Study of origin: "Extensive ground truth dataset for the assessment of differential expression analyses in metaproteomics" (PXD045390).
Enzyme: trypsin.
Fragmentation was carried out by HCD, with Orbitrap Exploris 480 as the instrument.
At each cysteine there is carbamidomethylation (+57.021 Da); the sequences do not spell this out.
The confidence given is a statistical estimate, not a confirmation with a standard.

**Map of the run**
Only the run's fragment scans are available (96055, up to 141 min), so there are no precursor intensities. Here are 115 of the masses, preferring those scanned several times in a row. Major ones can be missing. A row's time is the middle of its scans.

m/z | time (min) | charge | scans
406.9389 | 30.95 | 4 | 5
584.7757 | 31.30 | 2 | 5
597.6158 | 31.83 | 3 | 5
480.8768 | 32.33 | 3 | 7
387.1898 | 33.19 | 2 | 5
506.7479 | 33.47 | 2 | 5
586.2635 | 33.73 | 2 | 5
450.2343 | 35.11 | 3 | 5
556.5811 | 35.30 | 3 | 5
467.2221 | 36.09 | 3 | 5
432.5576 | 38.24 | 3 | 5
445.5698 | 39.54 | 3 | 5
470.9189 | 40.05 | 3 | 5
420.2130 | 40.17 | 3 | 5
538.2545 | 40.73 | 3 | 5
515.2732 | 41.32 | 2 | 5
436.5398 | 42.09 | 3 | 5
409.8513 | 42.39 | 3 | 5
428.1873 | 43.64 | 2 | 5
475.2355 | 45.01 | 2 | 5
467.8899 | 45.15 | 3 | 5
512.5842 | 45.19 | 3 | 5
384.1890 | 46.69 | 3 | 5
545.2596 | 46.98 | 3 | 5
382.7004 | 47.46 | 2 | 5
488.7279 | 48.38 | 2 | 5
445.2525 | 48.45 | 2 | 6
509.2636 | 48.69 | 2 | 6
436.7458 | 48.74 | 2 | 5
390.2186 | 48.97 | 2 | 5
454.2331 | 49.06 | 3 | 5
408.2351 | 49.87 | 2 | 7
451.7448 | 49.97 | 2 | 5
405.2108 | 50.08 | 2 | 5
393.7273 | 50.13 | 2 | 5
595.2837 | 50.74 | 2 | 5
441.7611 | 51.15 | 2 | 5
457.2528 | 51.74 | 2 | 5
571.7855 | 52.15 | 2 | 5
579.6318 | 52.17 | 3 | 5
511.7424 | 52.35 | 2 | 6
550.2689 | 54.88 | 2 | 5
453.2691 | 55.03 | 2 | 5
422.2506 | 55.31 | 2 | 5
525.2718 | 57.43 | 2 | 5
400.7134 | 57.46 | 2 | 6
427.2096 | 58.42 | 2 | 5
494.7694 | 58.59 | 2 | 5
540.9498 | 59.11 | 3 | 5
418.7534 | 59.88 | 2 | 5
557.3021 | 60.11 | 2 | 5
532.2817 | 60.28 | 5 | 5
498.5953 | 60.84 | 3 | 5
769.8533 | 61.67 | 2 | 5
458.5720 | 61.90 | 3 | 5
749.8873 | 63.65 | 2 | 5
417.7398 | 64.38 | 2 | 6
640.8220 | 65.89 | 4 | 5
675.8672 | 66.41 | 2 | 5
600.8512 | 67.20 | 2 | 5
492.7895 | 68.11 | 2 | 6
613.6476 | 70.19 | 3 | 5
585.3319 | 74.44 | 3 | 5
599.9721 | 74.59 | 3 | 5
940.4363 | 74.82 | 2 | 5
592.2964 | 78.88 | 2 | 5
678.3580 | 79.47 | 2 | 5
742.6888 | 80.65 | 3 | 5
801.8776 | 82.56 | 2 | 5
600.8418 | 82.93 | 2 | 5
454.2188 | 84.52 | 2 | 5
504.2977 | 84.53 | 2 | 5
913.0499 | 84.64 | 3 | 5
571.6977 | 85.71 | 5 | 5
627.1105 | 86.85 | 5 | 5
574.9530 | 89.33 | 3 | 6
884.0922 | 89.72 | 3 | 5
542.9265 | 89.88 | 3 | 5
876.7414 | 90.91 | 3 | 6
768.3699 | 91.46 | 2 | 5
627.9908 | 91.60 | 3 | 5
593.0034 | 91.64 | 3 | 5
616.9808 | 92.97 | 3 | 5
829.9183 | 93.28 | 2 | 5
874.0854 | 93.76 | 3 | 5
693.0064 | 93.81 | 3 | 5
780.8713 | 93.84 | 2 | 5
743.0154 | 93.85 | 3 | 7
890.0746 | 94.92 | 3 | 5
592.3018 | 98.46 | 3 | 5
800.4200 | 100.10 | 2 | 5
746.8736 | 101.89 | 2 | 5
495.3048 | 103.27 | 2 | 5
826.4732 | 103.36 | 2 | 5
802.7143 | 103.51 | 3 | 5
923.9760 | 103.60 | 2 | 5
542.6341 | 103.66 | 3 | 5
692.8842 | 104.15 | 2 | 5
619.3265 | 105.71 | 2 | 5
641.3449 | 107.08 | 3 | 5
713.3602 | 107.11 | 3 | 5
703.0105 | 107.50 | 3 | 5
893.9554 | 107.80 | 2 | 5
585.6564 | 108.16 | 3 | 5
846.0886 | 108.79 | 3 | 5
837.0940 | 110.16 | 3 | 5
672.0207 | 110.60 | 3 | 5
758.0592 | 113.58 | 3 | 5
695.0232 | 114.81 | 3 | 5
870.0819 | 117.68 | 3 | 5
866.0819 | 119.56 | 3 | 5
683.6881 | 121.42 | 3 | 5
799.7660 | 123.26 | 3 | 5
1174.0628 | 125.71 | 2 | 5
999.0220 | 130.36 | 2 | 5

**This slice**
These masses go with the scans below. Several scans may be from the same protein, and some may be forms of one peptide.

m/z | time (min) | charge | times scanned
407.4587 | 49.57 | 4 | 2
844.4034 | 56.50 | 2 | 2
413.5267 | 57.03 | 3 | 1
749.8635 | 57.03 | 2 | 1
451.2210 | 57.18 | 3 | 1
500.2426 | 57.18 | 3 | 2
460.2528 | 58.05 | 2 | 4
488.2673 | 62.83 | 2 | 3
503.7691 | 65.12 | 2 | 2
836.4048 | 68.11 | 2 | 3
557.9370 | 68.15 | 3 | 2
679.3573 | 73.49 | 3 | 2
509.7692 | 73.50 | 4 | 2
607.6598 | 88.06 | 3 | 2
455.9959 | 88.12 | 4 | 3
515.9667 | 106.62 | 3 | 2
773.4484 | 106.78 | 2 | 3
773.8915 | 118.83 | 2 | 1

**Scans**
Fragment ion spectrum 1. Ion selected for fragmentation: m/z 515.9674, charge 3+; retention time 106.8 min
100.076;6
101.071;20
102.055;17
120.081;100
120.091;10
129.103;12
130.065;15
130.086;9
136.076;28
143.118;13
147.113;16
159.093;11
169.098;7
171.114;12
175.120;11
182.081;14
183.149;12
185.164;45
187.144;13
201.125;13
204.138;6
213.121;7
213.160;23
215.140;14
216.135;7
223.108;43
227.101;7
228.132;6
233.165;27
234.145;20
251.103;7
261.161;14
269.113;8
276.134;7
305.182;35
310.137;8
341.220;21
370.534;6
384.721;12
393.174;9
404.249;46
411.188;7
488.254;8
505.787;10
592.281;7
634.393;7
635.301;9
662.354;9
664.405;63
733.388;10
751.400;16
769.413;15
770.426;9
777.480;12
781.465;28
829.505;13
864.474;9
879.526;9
Match: LVQPETTLFIVASK
Match confidence: 0.99
From: Glucose-6-phosphate isomerase (pgi, Q1MM06, Rhizobium johnstonii)
Annotation: 101.071 = Imm-Q, 102.055 = Imm-E, 120.081 = Imm-F, 129.103 = y1-H2O, 130.086 = y1-NH3, 143.118 = internal-VA-CO, 147.113 = y1, 171.114 = internal-VA, 185.164 = a2, 187.144 = internal-TL-CO, 213.160 = b2, 215.140 = internal-TL, 216.135 = y2-H2O, 227.101 = internal-PE, 228.132 = internal-VQ, 233.165 = internal-LF-CO, 234.145 = y2, 261.161 = internal-LF, 305.182 = y3, 341.220 = b3, 404.249 = y4, 664.405 = y6, 751.400 = b7-H2O, 769.413 = b7, 777.480 = y7, 864.474 = b8-H2O

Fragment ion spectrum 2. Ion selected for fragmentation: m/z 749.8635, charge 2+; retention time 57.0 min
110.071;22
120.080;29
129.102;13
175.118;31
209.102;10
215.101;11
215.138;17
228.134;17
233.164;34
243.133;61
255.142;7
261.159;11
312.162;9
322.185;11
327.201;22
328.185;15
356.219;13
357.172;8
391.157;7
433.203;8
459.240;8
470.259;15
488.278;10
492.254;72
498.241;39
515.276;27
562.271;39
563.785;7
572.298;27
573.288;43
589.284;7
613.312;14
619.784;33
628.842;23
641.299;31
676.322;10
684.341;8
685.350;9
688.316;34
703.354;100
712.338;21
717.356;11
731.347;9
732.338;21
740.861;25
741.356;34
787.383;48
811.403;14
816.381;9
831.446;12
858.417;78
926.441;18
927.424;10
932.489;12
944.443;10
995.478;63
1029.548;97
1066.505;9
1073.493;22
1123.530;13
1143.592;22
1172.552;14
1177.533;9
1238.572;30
Match: FLDGAHAVDNHFR
Match confidence: 0.99
From: Glucose-6-phosphate isomerase (pgi, Q1MM06, Rhizobium johnstonii)
Annotation: 110.071 = Imm-H, 120.080 = Imm-F, 175.118 = y1, 209.102 = internal-AH, 215.101 = internal-VD, 233.164 = a2, 261.159 = b2, 322.185 = y2, 357.172 = internal-LDGA, 433.203 = b4, 459.240 = y3, 498.241 = y8++, 562.271 = y10++, 573.288 = y4, 619.784 = y11++, 641.299 = b6, 676.322 = y12++, 684.341 = a7, 688.316 = y5, 712.338 = b7, 740.861 = p-H2O++, 741.356 = p-NH3++, 787.383 = y6, 811.403 = b8, 858.417 = y7, 926.441 = b9, 995.478 = y8, 1066.505 = y9, 1123.530 = y10, 1177.533 = b11, 1238.572 = y11
Further peaks fit a co-eluting peptide: LEINPTKPMATQR (2+), giving 243.133 = b2, 356.219 = b3, 470.259 = b4, 703.354 = y6, 831.446 = y7, 932.489 = y8, 1029.548 = y9, 1143.592 = y10

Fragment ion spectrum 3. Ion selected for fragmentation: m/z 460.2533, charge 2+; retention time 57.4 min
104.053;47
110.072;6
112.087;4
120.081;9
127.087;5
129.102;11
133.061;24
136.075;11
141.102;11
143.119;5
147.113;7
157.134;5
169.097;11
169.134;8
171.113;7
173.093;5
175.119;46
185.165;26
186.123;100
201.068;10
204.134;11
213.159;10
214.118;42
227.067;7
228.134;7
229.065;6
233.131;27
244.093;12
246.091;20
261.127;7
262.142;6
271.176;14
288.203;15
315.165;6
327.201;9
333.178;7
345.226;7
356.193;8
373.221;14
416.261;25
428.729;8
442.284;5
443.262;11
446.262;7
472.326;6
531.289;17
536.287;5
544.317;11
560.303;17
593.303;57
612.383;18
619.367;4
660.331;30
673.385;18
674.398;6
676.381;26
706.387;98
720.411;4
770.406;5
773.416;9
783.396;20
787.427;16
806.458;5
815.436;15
Match: NVLGYPTR
Match confidence: 0.75
From: Glucose-6-phosphate isomerase (pgi, Q1MM06, Rhizobium johnstonii), if the peptide is right
Annotation: 112.087 = Imm-R-NH3, 136.075 = Imm-Y, 175.119 = y1, 186.123 = a2, 214.118 = b2, 327.201 = b3, 356.193 = y3-NH3, 373.221 = y3, 536.287 = y4, 593.303 = y5, 706.387 = y6
Further peaks fit a co-eluting peptide: M[Oxidation]LEDAGLR (2+), giving 261.127 = b2, 288.203 = y2, 345.226 = y3, 416.261 = y4, 531.289 = y5, 660.331 = y6, 773.416 = y7

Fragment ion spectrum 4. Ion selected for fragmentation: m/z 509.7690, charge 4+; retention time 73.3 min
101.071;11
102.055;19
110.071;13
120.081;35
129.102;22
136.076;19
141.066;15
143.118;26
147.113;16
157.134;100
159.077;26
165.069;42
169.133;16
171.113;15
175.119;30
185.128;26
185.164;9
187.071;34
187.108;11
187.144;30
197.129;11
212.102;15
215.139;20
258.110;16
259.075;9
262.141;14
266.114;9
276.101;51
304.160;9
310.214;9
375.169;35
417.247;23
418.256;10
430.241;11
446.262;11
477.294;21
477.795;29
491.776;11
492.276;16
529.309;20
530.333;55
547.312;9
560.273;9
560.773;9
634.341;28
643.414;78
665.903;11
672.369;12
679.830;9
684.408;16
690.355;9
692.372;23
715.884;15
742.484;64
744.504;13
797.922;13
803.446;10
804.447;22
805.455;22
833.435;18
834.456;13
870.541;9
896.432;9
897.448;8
Match: ALGEAAVQHHFAAVSTALDK
Match confidence: 0.90
From: Glucose-6-phosphate isomerase (pgi, Q1MM06, Rhizobium johnstonii)
Annotation: 101.071 = Imm-Q, 102.055 = Imm-E, 110.071 = Imm-H, 120.081 = Imm-F, 129.102 = y1-H2O, 147.113 = y1, 157.134 = a2, 185.128 = b2, 258.110 = internal-GEA, 262.141 = y2, 446.262 = y4, 547.312 = y5, 634.341 = y6, 797.922 = y15++, 804.447 = y8, 805.455 = y8 iso1, 833.435 = y16++
Further peaks fit a co-eluting peptide: M[Oxidation]QVILLER (2+), giving 175.119 = y1, 276.101 = b2, 304.160 = y2, 375.169 = b3, 417.247 = y3, 530.333 = y4, 643.414 = y5, 742.484 = y6, 870.541 = y7

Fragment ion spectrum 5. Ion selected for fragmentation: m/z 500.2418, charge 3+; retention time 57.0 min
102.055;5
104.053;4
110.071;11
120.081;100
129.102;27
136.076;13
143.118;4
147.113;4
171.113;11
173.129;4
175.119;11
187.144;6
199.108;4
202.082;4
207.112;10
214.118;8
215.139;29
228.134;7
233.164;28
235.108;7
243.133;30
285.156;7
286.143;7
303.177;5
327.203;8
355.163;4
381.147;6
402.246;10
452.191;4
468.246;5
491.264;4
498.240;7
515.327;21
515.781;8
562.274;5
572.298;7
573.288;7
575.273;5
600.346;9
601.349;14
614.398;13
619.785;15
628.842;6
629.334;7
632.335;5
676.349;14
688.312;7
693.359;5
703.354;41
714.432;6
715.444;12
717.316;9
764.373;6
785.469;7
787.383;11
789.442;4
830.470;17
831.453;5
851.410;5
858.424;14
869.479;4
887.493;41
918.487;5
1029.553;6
Same neutral mass as scan 2, in a different charge state and at about the same time. The peaks in common include scan 2's y1, y4, y5, y6, y7, y8++, y10++ and y11++.
Match: FLDGAHAVDNHFR
Match confidence: 0.99
From: Glucose-6-phosphate isomerase (pgi, Q1MM06, Rhizobium johnstonii)
Annotation: 110.071 = Imm-H, 120.081 = Imm-F, 175.119 = y1, 233.164 = a2, 498.240 = y8++, 562.274 = y10++, 573.288 = y4, 619.785 = y11++, 688.312 = y5, 787.383 = y6, 858.424 = y7
Further peaks fit a co-eluting peptide: IGDTVIVQR (2+), giving 171.113 = b2, 303.177 = y2, 402.246 = y3, 515.327 = y4, 614.398 = y5, 715.444 = y6, 830.470 = y7, 887.493 = y8

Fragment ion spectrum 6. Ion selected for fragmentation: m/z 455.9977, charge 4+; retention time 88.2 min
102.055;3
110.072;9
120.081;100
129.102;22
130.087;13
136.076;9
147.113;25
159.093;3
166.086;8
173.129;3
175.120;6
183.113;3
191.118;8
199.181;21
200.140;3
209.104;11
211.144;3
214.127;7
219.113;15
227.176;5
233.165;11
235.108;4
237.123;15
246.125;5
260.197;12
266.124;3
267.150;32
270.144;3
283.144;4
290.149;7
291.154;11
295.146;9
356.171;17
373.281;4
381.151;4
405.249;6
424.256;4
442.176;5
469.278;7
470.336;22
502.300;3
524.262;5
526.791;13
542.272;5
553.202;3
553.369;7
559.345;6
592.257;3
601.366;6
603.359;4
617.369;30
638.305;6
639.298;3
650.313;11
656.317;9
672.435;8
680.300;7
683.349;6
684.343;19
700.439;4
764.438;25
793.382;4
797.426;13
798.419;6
Match: AHFVSNIDGAHIADILK
Match confidence: 0.99
From: Glucose-6-phosphate isomerase (pgi, Q1MM06, Rhizobium johnstonii)
Annotation: 110.072 = Imm-H, 120.081 = Imm-F, 129.102 = y1-H2O, 130.087 = y1-NH3, 147.113 = y1, 209.104 = b2, 260.197 = y2, 266.124 = internal-GAH, 356.171 = b3, 373.281 = y3, 381.151 = internal-DGAH, 405.249 = y7++, 469.278 = y9++, 524.262 = b5-H2O, 526.791 = y10++, 542.272 = b5, 559.345 = y5, 638.305 = b6-H2O, 656.317 = b6, 672.435 = y6, 798.419 = y15-NH3++

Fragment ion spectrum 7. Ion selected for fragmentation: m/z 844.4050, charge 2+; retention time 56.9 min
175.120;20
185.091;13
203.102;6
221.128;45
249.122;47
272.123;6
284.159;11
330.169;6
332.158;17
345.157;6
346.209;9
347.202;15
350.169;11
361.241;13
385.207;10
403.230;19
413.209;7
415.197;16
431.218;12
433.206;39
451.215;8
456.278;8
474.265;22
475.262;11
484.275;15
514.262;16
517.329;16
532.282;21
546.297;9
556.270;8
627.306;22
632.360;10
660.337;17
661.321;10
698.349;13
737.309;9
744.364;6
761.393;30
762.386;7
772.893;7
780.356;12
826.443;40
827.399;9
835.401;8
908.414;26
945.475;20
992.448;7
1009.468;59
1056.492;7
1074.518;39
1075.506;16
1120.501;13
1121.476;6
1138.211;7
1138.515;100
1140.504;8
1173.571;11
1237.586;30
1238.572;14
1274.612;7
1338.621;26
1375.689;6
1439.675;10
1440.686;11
Match: TFTTVETM[Oxidation]TNAQTAR
Match confidence: 0.99
From: Glucose-6-phosphate isomerase (pgi, Q1MM06, Rhizobium johnstonii)
Annotation: 175.120 = y1, 185.091 = internal-TT-H2O, 203.102 = internal-TT, 221.128 = a2, 249.122 = b2, 332.158 = b3-H2O, 347.202 = y3, 350.169 = b3, 433.206 = b4-H2O, 451.215 = b4, 475.262 = y4, 532.282 = b5-H2O, 546.297 = y5, 660.337 = y6, 661.321 = b6-H2O, 744.364 = y7-NH3, 761.393 = y7, 835.401 = p-H2O++, 908.414 = y8, 945.475 = y9-CH4SO, 992.448 = y9-NH3, 1009.468 = y9, 1074.518 = y10-CH4SO, 1120.501 = y10-H2O, 1121.476 = y10-NH3, 1138.515 = y10, 1237.586 = y11, 1338.621 = y12, 1439.675 = y13, 1440.686 = y13 iso1

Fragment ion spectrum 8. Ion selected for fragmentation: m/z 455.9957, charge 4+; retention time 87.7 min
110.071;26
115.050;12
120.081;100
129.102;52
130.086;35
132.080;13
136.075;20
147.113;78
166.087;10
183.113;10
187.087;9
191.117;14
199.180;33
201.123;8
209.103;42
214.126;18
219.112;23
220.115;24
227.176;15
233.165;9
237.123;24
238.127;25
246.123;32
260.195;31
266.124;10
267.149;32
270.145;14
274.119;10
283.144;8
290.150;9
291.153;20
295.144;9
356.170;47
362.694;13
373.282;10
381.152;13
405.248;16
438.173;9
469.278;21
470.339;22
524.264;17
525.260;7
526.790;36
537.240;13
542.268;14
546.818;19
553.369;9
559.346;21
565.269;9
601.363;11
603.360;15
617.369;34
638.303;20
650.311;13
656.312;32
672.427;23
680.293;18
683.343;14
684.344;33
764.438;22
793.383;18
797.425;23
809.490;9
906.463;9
Same precursor as scan 6. The peaks in common include scan 6's y1, y2, y3, y5, y6, y7++, y9++ and y10++.
Match: AHFVSNIDGAHIADILK
Match confidence: 0.99
From: Glucose-6-phosphate isomerase (pgi, Q1MM06, Rhizobium johnstonii)
Annotation: 110.071 = Imm-H, 120.081 = Imm-F, 129.102 = y1-H2O, 130.086 = y1-NH3, 147.113 = y1, 199.180 = internal-IL-CO, 209.103 = b2, 227.176 = internal-IL, 260.195 = y2, 266.124 = internal-GAH, 356.170 = b3, 373.282 = y3, 381.152 = internal-DGAH, 405.248 = y7++, 469.278 = y9++, 524.264 = b5-H2O, 526.790 = y10++, 542.268 = b5, 559.346 = y5, 638.303 = b6-H2O, 656.312 = b6, 672.427 = y6, 809.490 = y7

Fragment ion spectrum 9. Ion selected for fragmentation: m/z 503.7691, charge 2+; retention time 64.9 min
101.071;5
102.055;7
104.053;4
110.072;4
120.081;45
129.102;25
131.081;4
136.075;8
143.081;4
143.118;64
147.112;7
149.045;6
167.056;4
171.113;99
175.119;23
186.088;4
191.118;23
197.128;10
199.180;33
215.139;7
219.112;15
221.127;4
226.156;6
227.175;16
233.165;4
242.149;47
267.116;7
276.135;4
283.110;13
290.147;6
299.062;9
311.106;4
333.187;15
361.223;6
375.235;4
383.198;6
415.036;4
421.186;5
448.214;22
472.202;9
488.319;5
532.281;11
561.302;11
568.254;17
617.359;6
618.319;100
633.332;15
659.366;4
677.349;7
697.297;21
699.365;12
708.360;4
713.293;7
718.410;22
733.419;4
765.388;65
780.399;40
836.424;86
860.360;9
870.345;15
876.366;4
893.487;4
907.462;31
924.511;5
Match: VAAFGIDSAR
Match confidence: 0.99
From: Glucose-6-phosphate isomerase (pgi, Q1MM06, Rhizobium johnstonii)
Annotation: 120.081 = Imm-F, 143.081 = internal-AA, 143.118 = a2, 171.113 = b2, 175.119 = y1, 191.118 = internal-AF-CO, 219.112 = internal-AF, 242.149 = b3, 276.135 = internal-AFG, 333.187 = y3, 383.198 = y7++, 448.214 = y4, 561.302 = y5, 618.319 = y6, 765.388 = y7, 836.424 = y8, 907.462 = y9
Further peaks fit a co-eluting peptide: M[Oxidation]YEFMDR (2+), giving 290.147 = y2, 311.106 = b2, 421.186 = y3, 568.254 = y4, 697.297 = y5, 860.360 = y6

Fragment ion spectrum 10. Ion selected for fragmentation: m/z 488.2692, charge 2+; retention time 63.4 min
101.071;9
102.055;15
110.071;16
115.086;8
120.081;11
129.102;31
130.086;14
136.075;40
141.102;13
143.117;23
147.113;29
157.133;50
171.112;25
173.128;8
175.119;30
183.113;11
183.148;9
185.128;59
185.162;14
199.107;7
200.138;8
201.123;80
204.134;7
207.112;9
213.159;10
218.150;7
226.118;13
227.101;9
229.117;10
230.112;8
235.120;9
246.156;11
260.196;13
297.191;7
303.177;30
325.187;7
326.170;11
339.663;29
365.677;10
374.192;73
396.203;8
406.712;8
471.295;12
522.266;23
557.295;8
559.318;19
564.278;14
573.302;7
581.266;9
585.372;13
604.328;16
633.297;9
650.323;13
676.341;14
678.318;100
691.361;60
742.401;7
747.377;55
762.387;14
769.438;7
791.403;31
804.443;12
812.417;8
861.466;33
Match: AILPYDQR
Match confidence: 0.95
From: Glucose-6-phosphate isomerase (pgi, Q1MM06, Rhizobium johnstonii)
Annotation: 101.071 = Imm-Q, 136.075 = Imm-Y, 157.133 = a2, 175.119 = y1, 185.128 = b2, 303.177 = y2, 339.663 = y5++, 396.203 = y6++, 581.266 = y4, 678.318 = y5, 791.403 = y6
Further peaks fit a co-eluting peptide: LGISSADIAK (2+), giving 147.113 = y1, 171.112 = b2, 218.150 = y2, 604.328 = y6, 691.361 = y7, 804.443 = y8, 861.466 = y9

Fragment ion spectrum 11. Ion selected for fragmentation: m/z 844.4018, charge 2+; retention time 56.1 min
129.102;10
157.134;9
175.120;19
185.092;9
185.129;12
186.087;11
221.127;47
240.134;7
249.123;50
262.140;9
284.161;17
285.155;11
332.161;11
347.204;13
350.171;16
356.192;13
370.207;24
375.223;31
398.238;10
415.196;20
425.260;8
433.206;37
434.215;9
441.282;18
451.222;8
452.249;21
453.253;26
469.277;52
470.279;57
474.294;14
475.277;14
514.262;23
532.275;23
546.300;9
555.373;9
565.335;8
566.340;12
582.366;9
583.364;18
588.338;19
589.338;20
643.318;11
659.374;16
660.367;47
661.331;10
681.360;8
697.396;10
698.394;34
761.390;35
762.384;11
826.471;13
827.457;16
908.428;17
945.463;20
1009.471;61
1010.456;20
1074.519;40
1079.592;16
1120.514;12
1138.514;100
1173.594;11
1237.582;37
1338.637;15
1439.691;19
The same precursor as scan 7. Shared peaks include that scan's y5, y7, y8, y9, y10, y11, y12 and y13.
Match: TFTTVETM[Oxidation]TNAQTAR
Match confidence: 0.99
From: Glucose-6-phosphate isomerase (pgi, Q1MM06, Rhizobium johnstonii)
Annotation: 175.120 = y1, 186.087 = internal-NA, 221.127 = a2, 249.123 = b2, 332.161 = b3-H2O, 347.204 = y3, 350.171 = b3, 415.196 = internal-TNAQ, 433.206 = b4-H2O, 451.222 = b4, 532.275 = b5-H2O, 546.300 = y5, 643.318 = y6-NH3, 661.331 = b6-H2O, 761.390 = y7, 908.428 = y8, 1009.471 = y9, 1010.456 = b9-H2O, 1074.519 = y10-CH4SO, 1120.514 = y10-H2O, 1138.514 = y10, 1173.594 = y11-CH4SO, 1237.582 = y11, 1338.637 = y12, 1439.691 = y13

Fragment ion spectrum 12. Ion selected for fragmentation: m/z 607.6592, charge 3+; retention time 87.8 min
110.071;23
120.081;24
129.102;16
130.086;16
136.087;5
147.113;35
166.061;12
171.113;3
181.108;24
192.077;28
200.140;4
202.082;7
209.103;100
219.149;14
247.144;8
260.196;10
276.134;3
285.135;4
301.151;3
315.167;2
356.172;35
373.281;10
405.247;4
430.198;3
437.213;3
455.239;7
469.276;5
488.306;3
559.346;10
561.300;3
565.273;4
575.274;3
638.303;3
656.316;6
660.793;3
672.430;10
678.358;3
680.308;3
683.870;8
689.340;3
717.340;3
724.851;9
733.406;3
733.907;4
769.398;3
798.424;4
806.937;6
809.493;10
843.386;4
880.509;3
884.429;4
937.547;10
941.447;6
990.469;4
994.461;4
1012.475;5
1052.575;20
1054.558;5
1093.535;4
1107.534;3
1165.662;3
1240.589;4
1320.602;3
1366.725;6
The same neutral mass as scan 8, in a different charge state and at about the same time. Recurring here: that scan's y1, y2, y3, y5, y6, y7, y7++ and y9++.
Match: AHFVSNIDGAHIADILK
Match confidence: 0.99
From: Glucose-6-phosphate isomerase (pgi, Q1MM06, Rhizobium johnstonii)
Annotation: 110.071 = Imm-H, 120.081 = Imm-F, 129.102 = y1-H2O, 130.086 = y1-NH3, 147.113 = y1, 181.108 = a2, 202.082 = internal-SN, 209.103 = b2, 219.149 = internal-FV-CO, 247.144 = internal-FV, 260.196 = y2, 285.135 = internal-HF, 301.151 = internal-VSN, 315.167 = internal-SNI, 356.172 = b3, 373.281 = y3, 405.247 = y7++, 437.213 = internal-HIAD, 455.239 = b4, 469.276 = y9++, 488.306 = y4, 559.346 = y5, 575.274 = b11++, 638.303 = b6-H2O, 656.316 = b6, 672.430 = y6, 683.870 = y13++, 724.851 = b14++, 733.406 = y14++, 733.907 = y14++ iso1, 769.398 = b7, 798.424 = y15-NH3++, 806.937 = y15++, 809.493 = y7, 884.429 = b8, 937.547 = y9, 941.447 = b9, 1012.475 = b10, 1052.575 = y10, 1165.662 = y11, 1366.725 = y13

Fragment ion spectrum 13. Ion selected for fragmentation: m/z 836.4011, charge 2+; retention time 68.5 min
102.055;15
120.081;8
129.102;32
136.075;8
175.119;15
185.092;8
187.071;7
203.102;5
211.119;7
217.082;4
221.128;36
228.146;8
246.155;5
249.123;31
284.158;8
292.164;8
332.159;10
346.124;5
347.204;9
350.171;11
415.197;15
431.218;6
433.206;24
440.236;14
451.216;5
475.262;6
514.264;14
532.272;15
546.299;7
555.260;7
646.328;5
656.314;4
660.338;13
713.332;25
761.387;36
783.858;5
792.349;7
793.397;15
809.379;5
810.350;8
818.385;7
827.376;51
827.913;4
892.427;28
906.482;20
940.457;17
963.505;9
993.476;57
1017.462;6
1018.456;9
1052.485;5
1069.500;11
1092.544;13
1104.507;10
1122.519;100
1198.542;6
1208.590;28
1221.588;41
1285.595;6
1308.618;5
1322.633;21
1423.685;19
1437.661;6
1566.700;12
Relative to scan 11, this peptide measures about 16.00 Da lighter. Recurring here: that scan's b2, b3, b4, y1, y3, y5 and y7. Moved by the same mass: that scan's y8 to 892.427, y9 to 993.476, y10 to 1122.519, y11 to 1221.588, y12 to 1322.633.
Match: TFTTVETMTNAQTAR
Match confidence: 0.99
From: Glucose-6-phosphate isomerase (pgi, Q1MM06, Rhizobium johnstonii)
Annotation: 102.055 = Imm-E, 120.081 = Imm-F, 175.119 = y1, 185.092 = internal-TT-H2O, 203.102 = internal-TT, 221.128 = a2, 246.155 = y2, 249.123 = b2, 332.159 = b3-H2O, 347.204 = y3, 350.171 = b3, 433.206 = b4-H2O, 451.216 = b4, 475.262 = y4, 532.272 = b5-H2O, 546.299 = y5, 660.338 = y6, 761.387 = y7, 892.427 = y8, 993.476 = y9, 1104.507 = y10-H2O, 1122.519 = y10, 1221.588 = y11, 1322.633 = y12, 1423.685 = y13
Further peaks fit a co-eluting peptide: ARPTYGFLGEESEEINGTDGAHR (3+), giving 228.146 = b2, 440.236 = y4, 555.260 = y5, 646.328 = b6, 656.314 = y6, 713.332 = y7, 793.397 = b7, 827.376 = y8, 906.482 = b8, 940.457 = y9, 963.505 = b9, 1069.500 = y10, 1092.544 = b10, 1198.542 = y11, 1308.618 = b12, 1437.661 = b13, 1566.700 = b14

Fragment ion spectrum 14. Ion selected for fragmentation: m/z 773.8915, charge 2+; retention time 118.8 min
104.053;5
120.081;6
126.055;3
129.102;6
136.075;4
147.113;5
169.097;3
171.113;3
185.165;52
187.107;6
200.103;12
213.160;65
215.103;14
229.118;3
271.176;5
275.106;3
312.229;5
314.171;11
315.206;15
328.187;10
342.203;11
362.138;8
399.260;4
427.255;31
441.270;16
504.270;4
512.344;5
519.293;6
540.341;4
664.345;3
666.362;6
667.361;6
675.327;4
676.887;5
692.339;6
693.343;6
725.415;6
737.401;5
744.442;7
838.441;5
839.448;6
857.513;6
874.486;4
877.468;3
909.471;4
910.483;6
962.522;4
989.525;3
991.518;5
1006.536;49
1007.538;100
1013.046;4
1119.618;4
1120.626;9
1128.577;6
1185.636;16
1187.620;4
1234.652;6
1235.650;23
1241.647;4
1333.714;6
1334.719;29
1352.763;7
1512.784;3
Match: DVM[Oxidation]PDVNAVLAAMGK
Match confidence: 0.85
From: Glucose-6-phosphate isomerase (pgi, Q1MM06, Rhizobium johnstonii)
Annotation: 104.053 = Imm-M, 129.102 = y1-H2O, 147.113 = y1, 187.107 = a2, 215.103 = b2, 362.138 = b3, 874.486 = y9, 1185.636 = y12
Further peaks fit a co-eluting peptide: IVVDLPATAFGFPAK (2+), giving 213.160 = b2, 312.229 = b3, 427.255 = b4, 519.293 = y5, 540.341 = b5, 666.362 = y6, 737.401 = y7, 838.441 = y8, 1006.536 = y10, 1119.618 = y11, 1234.652 = y12, 1333.714 = y13

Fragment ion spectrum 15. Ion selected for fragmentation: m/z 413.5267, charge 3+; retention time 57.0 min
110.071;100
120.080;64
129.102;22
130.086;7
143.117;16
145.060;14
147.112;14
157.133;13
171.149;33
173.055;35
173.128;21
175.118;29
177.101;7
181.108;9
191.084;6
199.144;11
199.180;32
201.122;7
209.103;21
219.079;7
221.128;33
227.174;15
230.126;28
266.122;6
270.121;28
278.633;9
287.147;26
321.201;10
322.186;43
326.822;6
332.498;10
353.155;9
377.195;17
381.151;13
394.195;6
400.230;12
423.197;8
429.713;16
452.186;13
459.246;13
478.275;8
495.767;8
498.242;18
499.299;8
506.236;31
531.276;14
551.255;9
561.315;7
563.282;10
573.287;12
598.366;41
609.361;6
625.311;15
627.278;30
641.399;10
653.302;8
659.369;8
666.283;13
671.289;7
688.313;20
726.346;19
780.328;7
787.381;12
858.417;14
Against scan 5, the neutral mass is about 260.15 Da lighter. Shared peaks include that scan's y1, y4, y5, y6, y7 and y8++.
Match: DGAHAVDNHFR
Match confidence: 0.99
From: Glucose-6-phosphate isomerase (pgi, Q1MM06, Rhizobium johnstonii)
Annotation: 110.071 = Imm-H, 120.080 = Imm-F, 145.060 = a2, 173.055 = b2, 175.118 = y1, 181.108 = internal-AH-CO, 209.103 = internal-AH, 230.126 = y3++, 266.122 = internal-GAH, 278.633 = y4-NH3++, 287.147 = y4++, 322.186 = y2, 332.498 = y8+++, 353.155 = a4, 381.151 = b4, 394.195 = y6++, 423.197 = internal-HAVD, 429.713 = y7++, 452.186 = b5, 459.246 = y3, 498.242 = y8++, 551.255 = b6, 573.287 = y4, 666.283 = b7, 671.289 = y5-NH3, 688.313 = y5, 780.328 = b8, 787.381 = y6, 858.417 = y7

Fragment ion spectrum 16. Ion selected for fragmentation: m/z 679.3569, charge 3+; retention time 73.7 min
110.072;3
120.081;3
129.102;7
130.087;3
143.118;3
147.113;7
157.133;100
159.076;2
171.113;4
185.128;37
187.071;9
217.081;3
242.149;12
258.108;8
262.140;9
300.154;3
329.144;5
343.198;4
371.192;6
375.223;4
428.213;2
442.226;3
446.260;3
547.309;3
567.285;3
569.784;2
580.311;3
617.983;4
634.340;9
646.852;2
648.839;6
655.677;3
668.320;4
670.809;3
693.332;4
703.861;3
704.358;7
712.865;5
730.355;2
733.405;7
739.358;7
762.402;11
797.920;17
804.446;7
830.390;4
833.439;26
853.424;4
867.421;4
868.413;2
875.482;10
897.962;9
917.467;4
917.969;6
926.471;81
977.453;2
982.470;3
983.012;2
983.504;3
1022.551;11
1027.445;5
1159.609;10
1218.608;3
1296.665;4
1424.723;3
Same neutral mass as scan 4, in a different charge state and at about the same time. The peaks in common include that scan's y1, y2, y4, y5, y6, y8, y15++ and y16++.
Match: ALGEAAVQHHFAAVSTALDK
Match confidence: 0.99
From: Glucose-6-phosphate isomerase (pgi, Q1MM06, Rhizobium johnstonii)
Annotation: 110.072 = Imm-H, 120.081 = Imm-F, 129.102 = y1-H2O, 130.087 = y1-NH3, 143.118 = internal-LG-CO, 147.113 = y1, 157.133 = a2, 159.076 = internal-GE-CO, 171.113 = internal-LG, 185.128 = b2, 187.071 = internal-GE, 242.149 = b3, 258.108 = internal-GEA, 262.140 = y2, 300.154 = internal-LGE, 329.144 = internal-GEAA, 343.198 = a4, 371.192 = b4, 375.223 = y3, 442.226 = b5, 446.260 = y4, 547.309 = y5, 580.311 = y11++, 617.983 = y18+++, 634.340 = y6, 648.839 = y12++, 655.677 = y19+++, 703.861 = y13-H2O++, 704.358 = y13-NH3++, 712.865 = y13++, 733.405 = y7, 762.402 = y14++, 797.920 = y15++, 804.446 = y8, 833.439 = y16++, 875.482 = y9, 897.962 = y17++, 917.467 = y18-H2O++, 917.969 = y18-H2O++ iso1, 926.471 = y18++, 983.012 = y19++, 1022.551 = y10, 1159.609 = y11, 1296.665 = y12, 1424.723 = y13

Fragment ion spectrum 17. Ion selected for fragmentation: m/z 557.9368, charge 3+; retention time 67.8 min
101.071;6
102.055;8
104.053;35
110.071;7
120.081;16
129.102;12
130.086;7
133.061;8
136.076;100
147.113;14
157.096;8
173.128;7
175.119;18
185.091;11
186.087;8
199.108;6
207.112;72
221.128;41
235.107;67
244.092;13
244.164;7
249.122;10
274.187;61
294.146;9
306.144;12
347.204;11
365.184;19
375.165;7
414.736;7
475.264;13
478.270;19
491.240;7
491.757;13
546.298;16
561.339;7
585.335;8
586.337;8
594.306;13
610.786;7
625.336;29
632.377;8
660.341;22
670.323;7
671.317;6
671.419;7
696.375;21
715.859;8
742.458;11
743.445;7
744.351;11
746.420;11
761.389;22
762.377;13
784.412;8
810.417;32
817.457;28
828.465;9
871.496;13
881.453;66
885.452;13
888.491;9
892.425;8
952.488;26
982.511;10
The same neutral mass as scan 13, at another charge. Recurring here: scan 13's b2, y1, y3, y4, y5, y6, y7 and y8.
Match: TFTTVETMTNAQTAR
Match confidence: 0.99
From: Glucose-6-phosphate isomerase (pgi, Q1MM06, Rhizobium johnstonii)
Annotation: 101.071 = Imm-Q, 102.055 = Imm-E, 104.053 = Imm-M, 120.081 = Imm-F, 175.119 = y1, 221.128 = a2, 249.122 = b2, 347.204 = y3, 475.264 = y4, 546.298 = y5, 660.341 = y6, 744.351 = y7-NH3, 761.389 = y7, 762.377 = b7-H2O, 892.425 = y8
Further peaks fit a co-eluting peptide: YAANAFLAM[Oxidation]K (2+), giving 147.113 = y1, 235.107 = b2, 294.146 = y2, 306.144 = b3, 365.184 = y3, 478.270 = y4, 625.336 = y5, 696.375 = y6, 810.417 = y7, 881.453 = y8, 952.488 = y9

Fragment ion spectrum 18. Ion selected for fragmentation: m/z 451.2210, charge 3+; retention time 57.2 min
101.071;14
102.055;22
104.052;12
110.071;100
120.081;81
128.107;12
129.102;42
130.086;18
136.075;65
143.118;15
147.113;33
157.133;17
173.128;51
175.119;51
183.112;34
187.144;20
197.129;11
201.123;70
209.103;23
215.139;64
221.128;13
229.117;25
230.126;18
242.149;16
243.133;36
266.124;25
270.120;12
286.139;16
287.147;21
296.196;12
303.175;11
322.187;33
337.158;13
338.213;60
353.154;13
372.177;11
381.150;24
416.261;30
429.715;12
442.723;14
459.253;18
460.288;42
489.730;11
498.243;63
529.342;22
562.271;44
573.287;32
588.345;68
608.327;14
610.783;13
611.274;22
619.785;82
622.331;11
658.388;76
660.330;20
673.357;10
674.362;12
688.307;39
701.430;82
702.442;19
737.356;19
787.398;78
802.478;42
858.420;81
Against scan 15, this peptide measures about 113.08 Da heavier. Shared peaks include scan 15's y2, y3++, y4, y4++, y5, y7, y7++ and y8++. Moved by the same mass: that scan's b2 to 286.139 (b3 here).
Match: LDGAHAVDNHFR
Match confidence: 0.99
From: Glucose-6-phosphate isomerase (pgi, Q1MM06, Rhizobium johnstonii)
Annotation: 110.071 = Imm-H, 120.081 = Imm-F, 175.119 = y1, 201.123 = a2, 209.103 = internal-AH, 229.117 = b2, 230.126 = y3++, 266.124 = internal-GAH, 286.139 = b3, 287.147 = y4++, 322.187 = y2, 337.158 = internal-GAHA, 381.150 = internal-DGAH, 429.715 = y7++, 489.730 = y8-NH3++, 498.243 = y8++, 562.271 = y10++, 573.287 = y4, 610.783 = y11-H2O++, 611.274 = y11-NH3++, 619.785 = y11++, 688.307 = y5, 858.420 = y7

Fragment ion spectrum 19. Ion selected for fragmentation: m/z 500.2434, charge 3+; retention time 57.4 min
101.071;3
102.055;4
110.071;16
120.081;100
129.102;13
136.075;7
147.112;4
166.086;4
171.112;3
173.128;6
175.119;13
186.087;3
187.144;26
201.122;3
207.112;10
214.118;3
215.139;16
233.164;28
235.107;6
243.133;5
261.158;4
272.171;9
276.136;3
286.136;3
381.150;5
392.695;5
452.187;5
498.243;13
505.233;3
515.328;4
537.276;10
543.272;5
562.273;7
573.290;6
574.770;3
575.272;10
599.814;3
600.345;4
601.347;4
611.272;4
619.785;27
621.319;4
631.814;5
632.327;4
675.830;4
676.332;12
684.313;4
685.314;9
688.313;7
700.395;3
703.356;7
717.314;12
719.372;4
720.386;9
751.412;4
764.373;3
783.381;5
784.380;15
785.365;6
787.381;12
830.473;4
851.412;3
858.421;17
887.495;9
Same neutral mass as scan 2, in a different charge state and at about the same time. The peaks in common include scan 2's y4, y5, y6, y7, y8++, y10++, y11++ and y12++.
Match: FLDGAHAVDNHFR
Match confidence: 0.99
From: Glucose-6-phosphate isomerase (pgi, Q1MM06, Rhizobium johnstonii)
Annotation: 110.071 = Imm-H, 120.081 = Imm-F, 171.112 = internal-AV, 175.119 = y1, 233.164 = a2, 261.158 = b2, 381.150 = internal-DGAH, 498.243 = y8++, 562.273 = y10++, 573.290 = y4, 611.272 = y11-NH3++, 619.785 = y11++, 676.332 = y12++, 688.313 = y5, 787.381 = y6, 858.421 = y7

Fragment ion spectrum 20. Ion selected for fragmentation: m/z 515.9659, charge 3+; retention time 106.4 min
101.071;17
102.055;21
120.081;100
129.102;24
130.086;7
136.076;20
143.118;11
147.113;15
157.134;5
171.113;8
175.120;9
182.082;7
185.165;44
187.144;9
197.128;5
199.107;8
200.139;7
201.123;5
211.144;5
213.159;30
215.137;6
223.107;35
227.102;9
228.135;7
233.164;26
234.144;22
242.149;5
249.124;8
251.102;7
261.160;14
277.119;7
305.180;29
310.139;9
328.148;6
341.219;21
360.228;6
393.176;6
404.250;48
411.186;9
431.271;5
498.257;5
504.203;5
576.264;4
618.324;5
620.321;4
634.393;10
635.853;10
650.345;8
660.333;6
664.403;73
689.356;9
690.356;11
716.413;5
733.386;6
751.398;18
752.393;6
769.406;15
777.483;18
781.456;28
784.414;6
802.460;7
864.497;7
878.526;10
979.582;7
The same precursor as scan 1 and at about the same time. Shared peaks include scan 1's b3, b7, y1, y2, y3, y4, y6 and y7.
Match: LVQPETTLFIVASK
Match confidence: 0.99
From: Glucose-6-phosphate isomerase (pgi, Q1MM06, Rhizobium johnstonii)
Annotation: 101.071 = Imm-Q, 102.055 = Imm-E, 120.081 = Imm-F, 129.102 = y1-H2O, 130.086 = y1-NH3, 143.118 = internal-VA-CO, 147.113 = y1, 171.113 = internal-VA, 185.165 = a2, 187.144 = internal-TL-CO, 197.128 = internal-TL-H2O, 199.107 = internal-PE-CO, 200.139 = internal-VQ-CO, 213.159 = b2, 215.137 = internal-TL, 227.102 = internal-PE, 228.135 = internal-VQ, 233.164 = internal-LF-CO, 234.144 = y2, 261.160 = internal-LF, 305.180 = y3, 310.139 = internal-PET-H2O, 328.148 = internal-PET, 341.219 = b3, 360.228 = internal-FIV, 404.250 = y4, 650.345 = b6-H2O, 664.403 = y6, 751.398 = b7-H2O, 769.406 = b7, 777.483 = y7, 878.526 = y8, 979.582 = y9

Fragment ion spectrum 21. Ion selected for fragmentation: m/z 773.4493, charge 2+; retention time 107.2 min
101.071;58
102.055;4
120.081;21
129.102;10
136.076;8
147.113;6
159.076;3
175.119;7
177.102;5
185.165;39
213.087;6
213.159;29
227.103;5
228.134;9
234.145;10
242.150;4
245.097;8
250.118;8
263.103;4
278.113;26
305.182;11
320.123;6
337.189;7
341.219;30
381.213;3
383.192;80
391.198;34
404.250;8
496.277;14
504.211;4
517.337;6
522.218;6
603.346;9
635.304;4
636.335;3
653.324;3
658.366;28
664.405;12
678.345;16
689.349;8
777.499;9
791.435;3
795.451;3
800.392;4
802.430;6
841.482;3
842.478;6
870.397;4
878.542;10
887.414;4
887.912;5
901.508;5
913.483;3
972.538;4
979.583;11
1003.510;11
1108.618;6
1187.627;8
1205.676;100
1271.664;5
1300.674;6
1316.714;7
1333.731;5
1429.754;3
Same neutral mass as scan 1, at another charge and at about the same time. The peaks in common include scan 1's b2, b3, y1, y2, y3, y4 and y6.
Match: LVQPETTLFIVASK
Match confidence: 0.99
From: Glucose-6-phosphate isomerase (pgi, Q1MM06, Rhizobium johnstonii)
Annotation: 101.071 = Imm-Q, 102.055 = Imm-E, 120.081 = Imm-F, 129.102 = y1-H2O, 147.113 = y1, 159.076 = internal-AS, 185.165 = a2, 213.159 = b2, 227.103 = internal-PE, 228.134 = internal-VQ, 234.145 = y2, 305.182 = y3, 341.219 = b3, 404.250 = y4, 517.337 = y5, 603.346 = y11++, 658.366 = y12-H2O++, 664.405 = y6, 689.349 = internal-PETTLF, 777.499 = y7, 878.542 = y8, 979.583 = y9, 1108.618 = y10, 1205.676 = y11, 1316.714 = y12-NH3, 1333.731 = y12

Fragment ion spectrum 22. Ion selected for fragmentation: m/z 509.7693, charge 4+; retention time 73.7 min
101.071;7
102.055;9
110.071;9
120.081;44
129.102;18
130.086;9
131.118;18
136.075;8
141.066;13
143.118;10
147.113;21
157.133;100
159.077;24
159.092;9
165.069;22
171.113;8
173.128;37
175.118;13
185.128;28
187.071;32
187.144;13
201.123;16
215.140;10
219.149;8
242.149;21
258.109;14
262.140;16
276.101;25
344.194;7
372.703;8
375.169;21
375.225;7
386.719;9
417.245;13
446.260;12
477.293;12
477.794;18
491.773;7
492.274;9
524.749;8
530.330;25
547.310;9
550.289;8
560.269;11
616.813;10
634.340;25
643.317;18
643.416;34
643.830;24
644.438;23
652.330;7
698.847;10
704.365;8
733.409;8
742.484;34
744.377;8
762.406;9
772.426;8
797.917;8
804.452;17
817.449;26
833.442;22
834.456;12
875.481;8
The same neutral mass as scan 16, in a different charge state and at about the same time. The peaks in common include scan 16's y5, y6, y7, y8, y9, y14++, y15++ and y16++.
Match: ALGEAAVQHHFAAVSTALDK
Match confidence: 0.99
From: Glucose-6-phosphate isomerase (pgi, Q1MM06, Rhizobium johnstonii)
Annotation: 101.071 = Imm-Q, 102.055 = Imm-E, 110.071 = Imm-H, 120.081 = Imm-F, 129.102 = y1-H2O, 130.086 = y1-NH3, 143.118 = internal-LG-CO, 147.113 = y1, 157.133 = a2, 159.077 = internal-GE-CO, 171.113 = internal-LG, 185.128 = b2, 187.071 = internal-GE, 242.149 = b3, 258.109 = internal-GEA, 262.140 = y2, 375.225 = y3, 446.260 = y4, 547.310 = y5, 616.813 = b12++, 634.340 = y6, 643.317 = b13-H2O++, 652.330 = b13++, 704.365 = y13-NH3++, 733.409 = y7, 762.406 = y14++, 797.917 = y15++, 804.452 = y8, 833.442 = y16++, 875.481 = y9
Further peaks fit a co-eluting peptide: M[Oxidation]QVILLER (2+), giving 175.118 = y1, 276.101 = b2, 375.169 = b3, 417.245 = y3, 530.330 = y4, 643.416 = y5, 742.484 = y6

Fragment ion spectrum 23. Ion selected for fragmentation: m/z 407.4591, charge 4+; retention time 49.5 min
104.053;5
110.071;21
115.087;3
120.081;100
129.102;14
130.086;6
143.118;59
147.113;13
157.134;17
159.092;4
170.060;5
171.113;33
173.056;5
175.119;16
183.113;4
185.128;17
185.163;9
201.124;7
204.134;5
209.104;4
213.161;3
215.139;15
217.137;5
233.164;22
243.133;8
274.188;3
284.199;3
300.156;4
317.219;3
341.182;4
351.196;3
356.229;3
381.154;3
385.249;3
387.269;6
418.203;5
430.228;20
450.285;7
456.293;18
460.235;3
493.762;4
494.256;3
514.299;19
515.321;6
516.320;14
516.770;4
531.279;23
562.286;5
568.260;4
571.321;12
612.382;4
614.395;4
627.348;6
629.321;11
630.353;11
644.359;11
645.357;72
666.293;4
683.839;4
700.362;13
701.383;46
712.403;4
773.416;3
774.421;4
Against scan 2, this peptide measures about 128.09 Da heavier. Moved by the same mass, divided by the ion's charge: that scan's y2 to 450.285 (y3 here), y4 to 701.383 (y5 here), y8++ to 562.286 (y9++ here), y11++ to 683.839 (y12++ here).
Match: FLDGAHAVDNHFRK
Match confidence: 0.90
From: Glucose-6-phosphate isomerase (pgi, Q1MM06, Rhizobium johnstonii)
Annotation: 110.071 = Imm-H, 120.081 = Imm-F, 129.102 = y1-H2O, 130.086 = y1-NH3, 147.113 = y1, 233.164 = a2, 351.196 = y5++, 381.154 = internal-DGAH, 450.285 = y3, 493.762 = y8++, 562.286 = y9++, 683.839 = y12++, 701.383 = y5
Further peaks fit a co-eluting peptide: LGITPEGK (2+), giving 171.113 = b2, 204.134 = y2, 284.199 = b3, 430.228 = y4, 531.279 = y5, 644.359 = y6

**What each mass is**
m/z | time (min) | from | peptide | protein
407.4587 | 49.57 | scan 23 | FLDGAHAVDNHFRK | pgi
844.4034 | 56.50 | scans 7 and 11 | TFTTVETM[Oxidation]TNAQTAR | pgi
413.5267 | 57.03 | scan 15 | DGAHAVDNHFR | pgi
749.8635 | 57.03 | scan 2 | FLDGAHAVDNHFR | pgi
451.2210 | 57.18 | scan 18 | LDGAHAVDNHFR | pgi
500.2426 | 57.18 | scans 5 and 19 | FLDGAHAVDNHFR | pgi
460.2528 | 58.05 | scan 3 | NVLGYPTR (uncertain) | pgi, if the peptide is right
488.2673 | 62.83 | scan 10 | AILPYDQR | pgi
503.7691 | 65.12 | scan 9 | VAAFGIDSAR | pgi
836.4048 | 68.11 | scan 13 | TFTTVETMTNAQTAR | pgi
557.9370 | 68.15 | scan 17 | TFTTVETMTNAQTAR | pgi
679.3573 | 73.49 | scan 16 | ALGEAAVQHHFAAVSTALDK | pgi
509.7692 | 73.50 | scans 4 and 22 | ALGEAAVQHHFAAVSTALDK | pgi
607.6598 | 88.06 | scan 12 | AHFVSNIDGAHIADILK | pgi
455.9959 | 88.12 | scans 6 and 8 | AHFVSNIDGAHIADILK | pgi
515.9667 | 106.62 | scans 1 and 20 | LVQPETTLFIVASK | pgi
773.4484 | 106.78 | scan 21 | LVQPETTLFIVASK | pgi
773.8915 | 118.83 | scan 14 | DVM[Oxidation]PDVNAVLAAMGK | pgi

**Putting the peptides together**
- Scans 1, 2, 4, 5, 6, 7, 8, 9, 10, 11, 12, 13, 14, 15, 16, 17, 18, 19, 20, 21, 22 and 23: 11 peptides of Glucose-6-phosphate isomerase (pgi, Q1MM06, Rhizobium johnstonii). These scans cover residues 107-121, 170-215, 221-250, 284-297 and 325-332 of its 541 residues. Scan 3 may belong here too.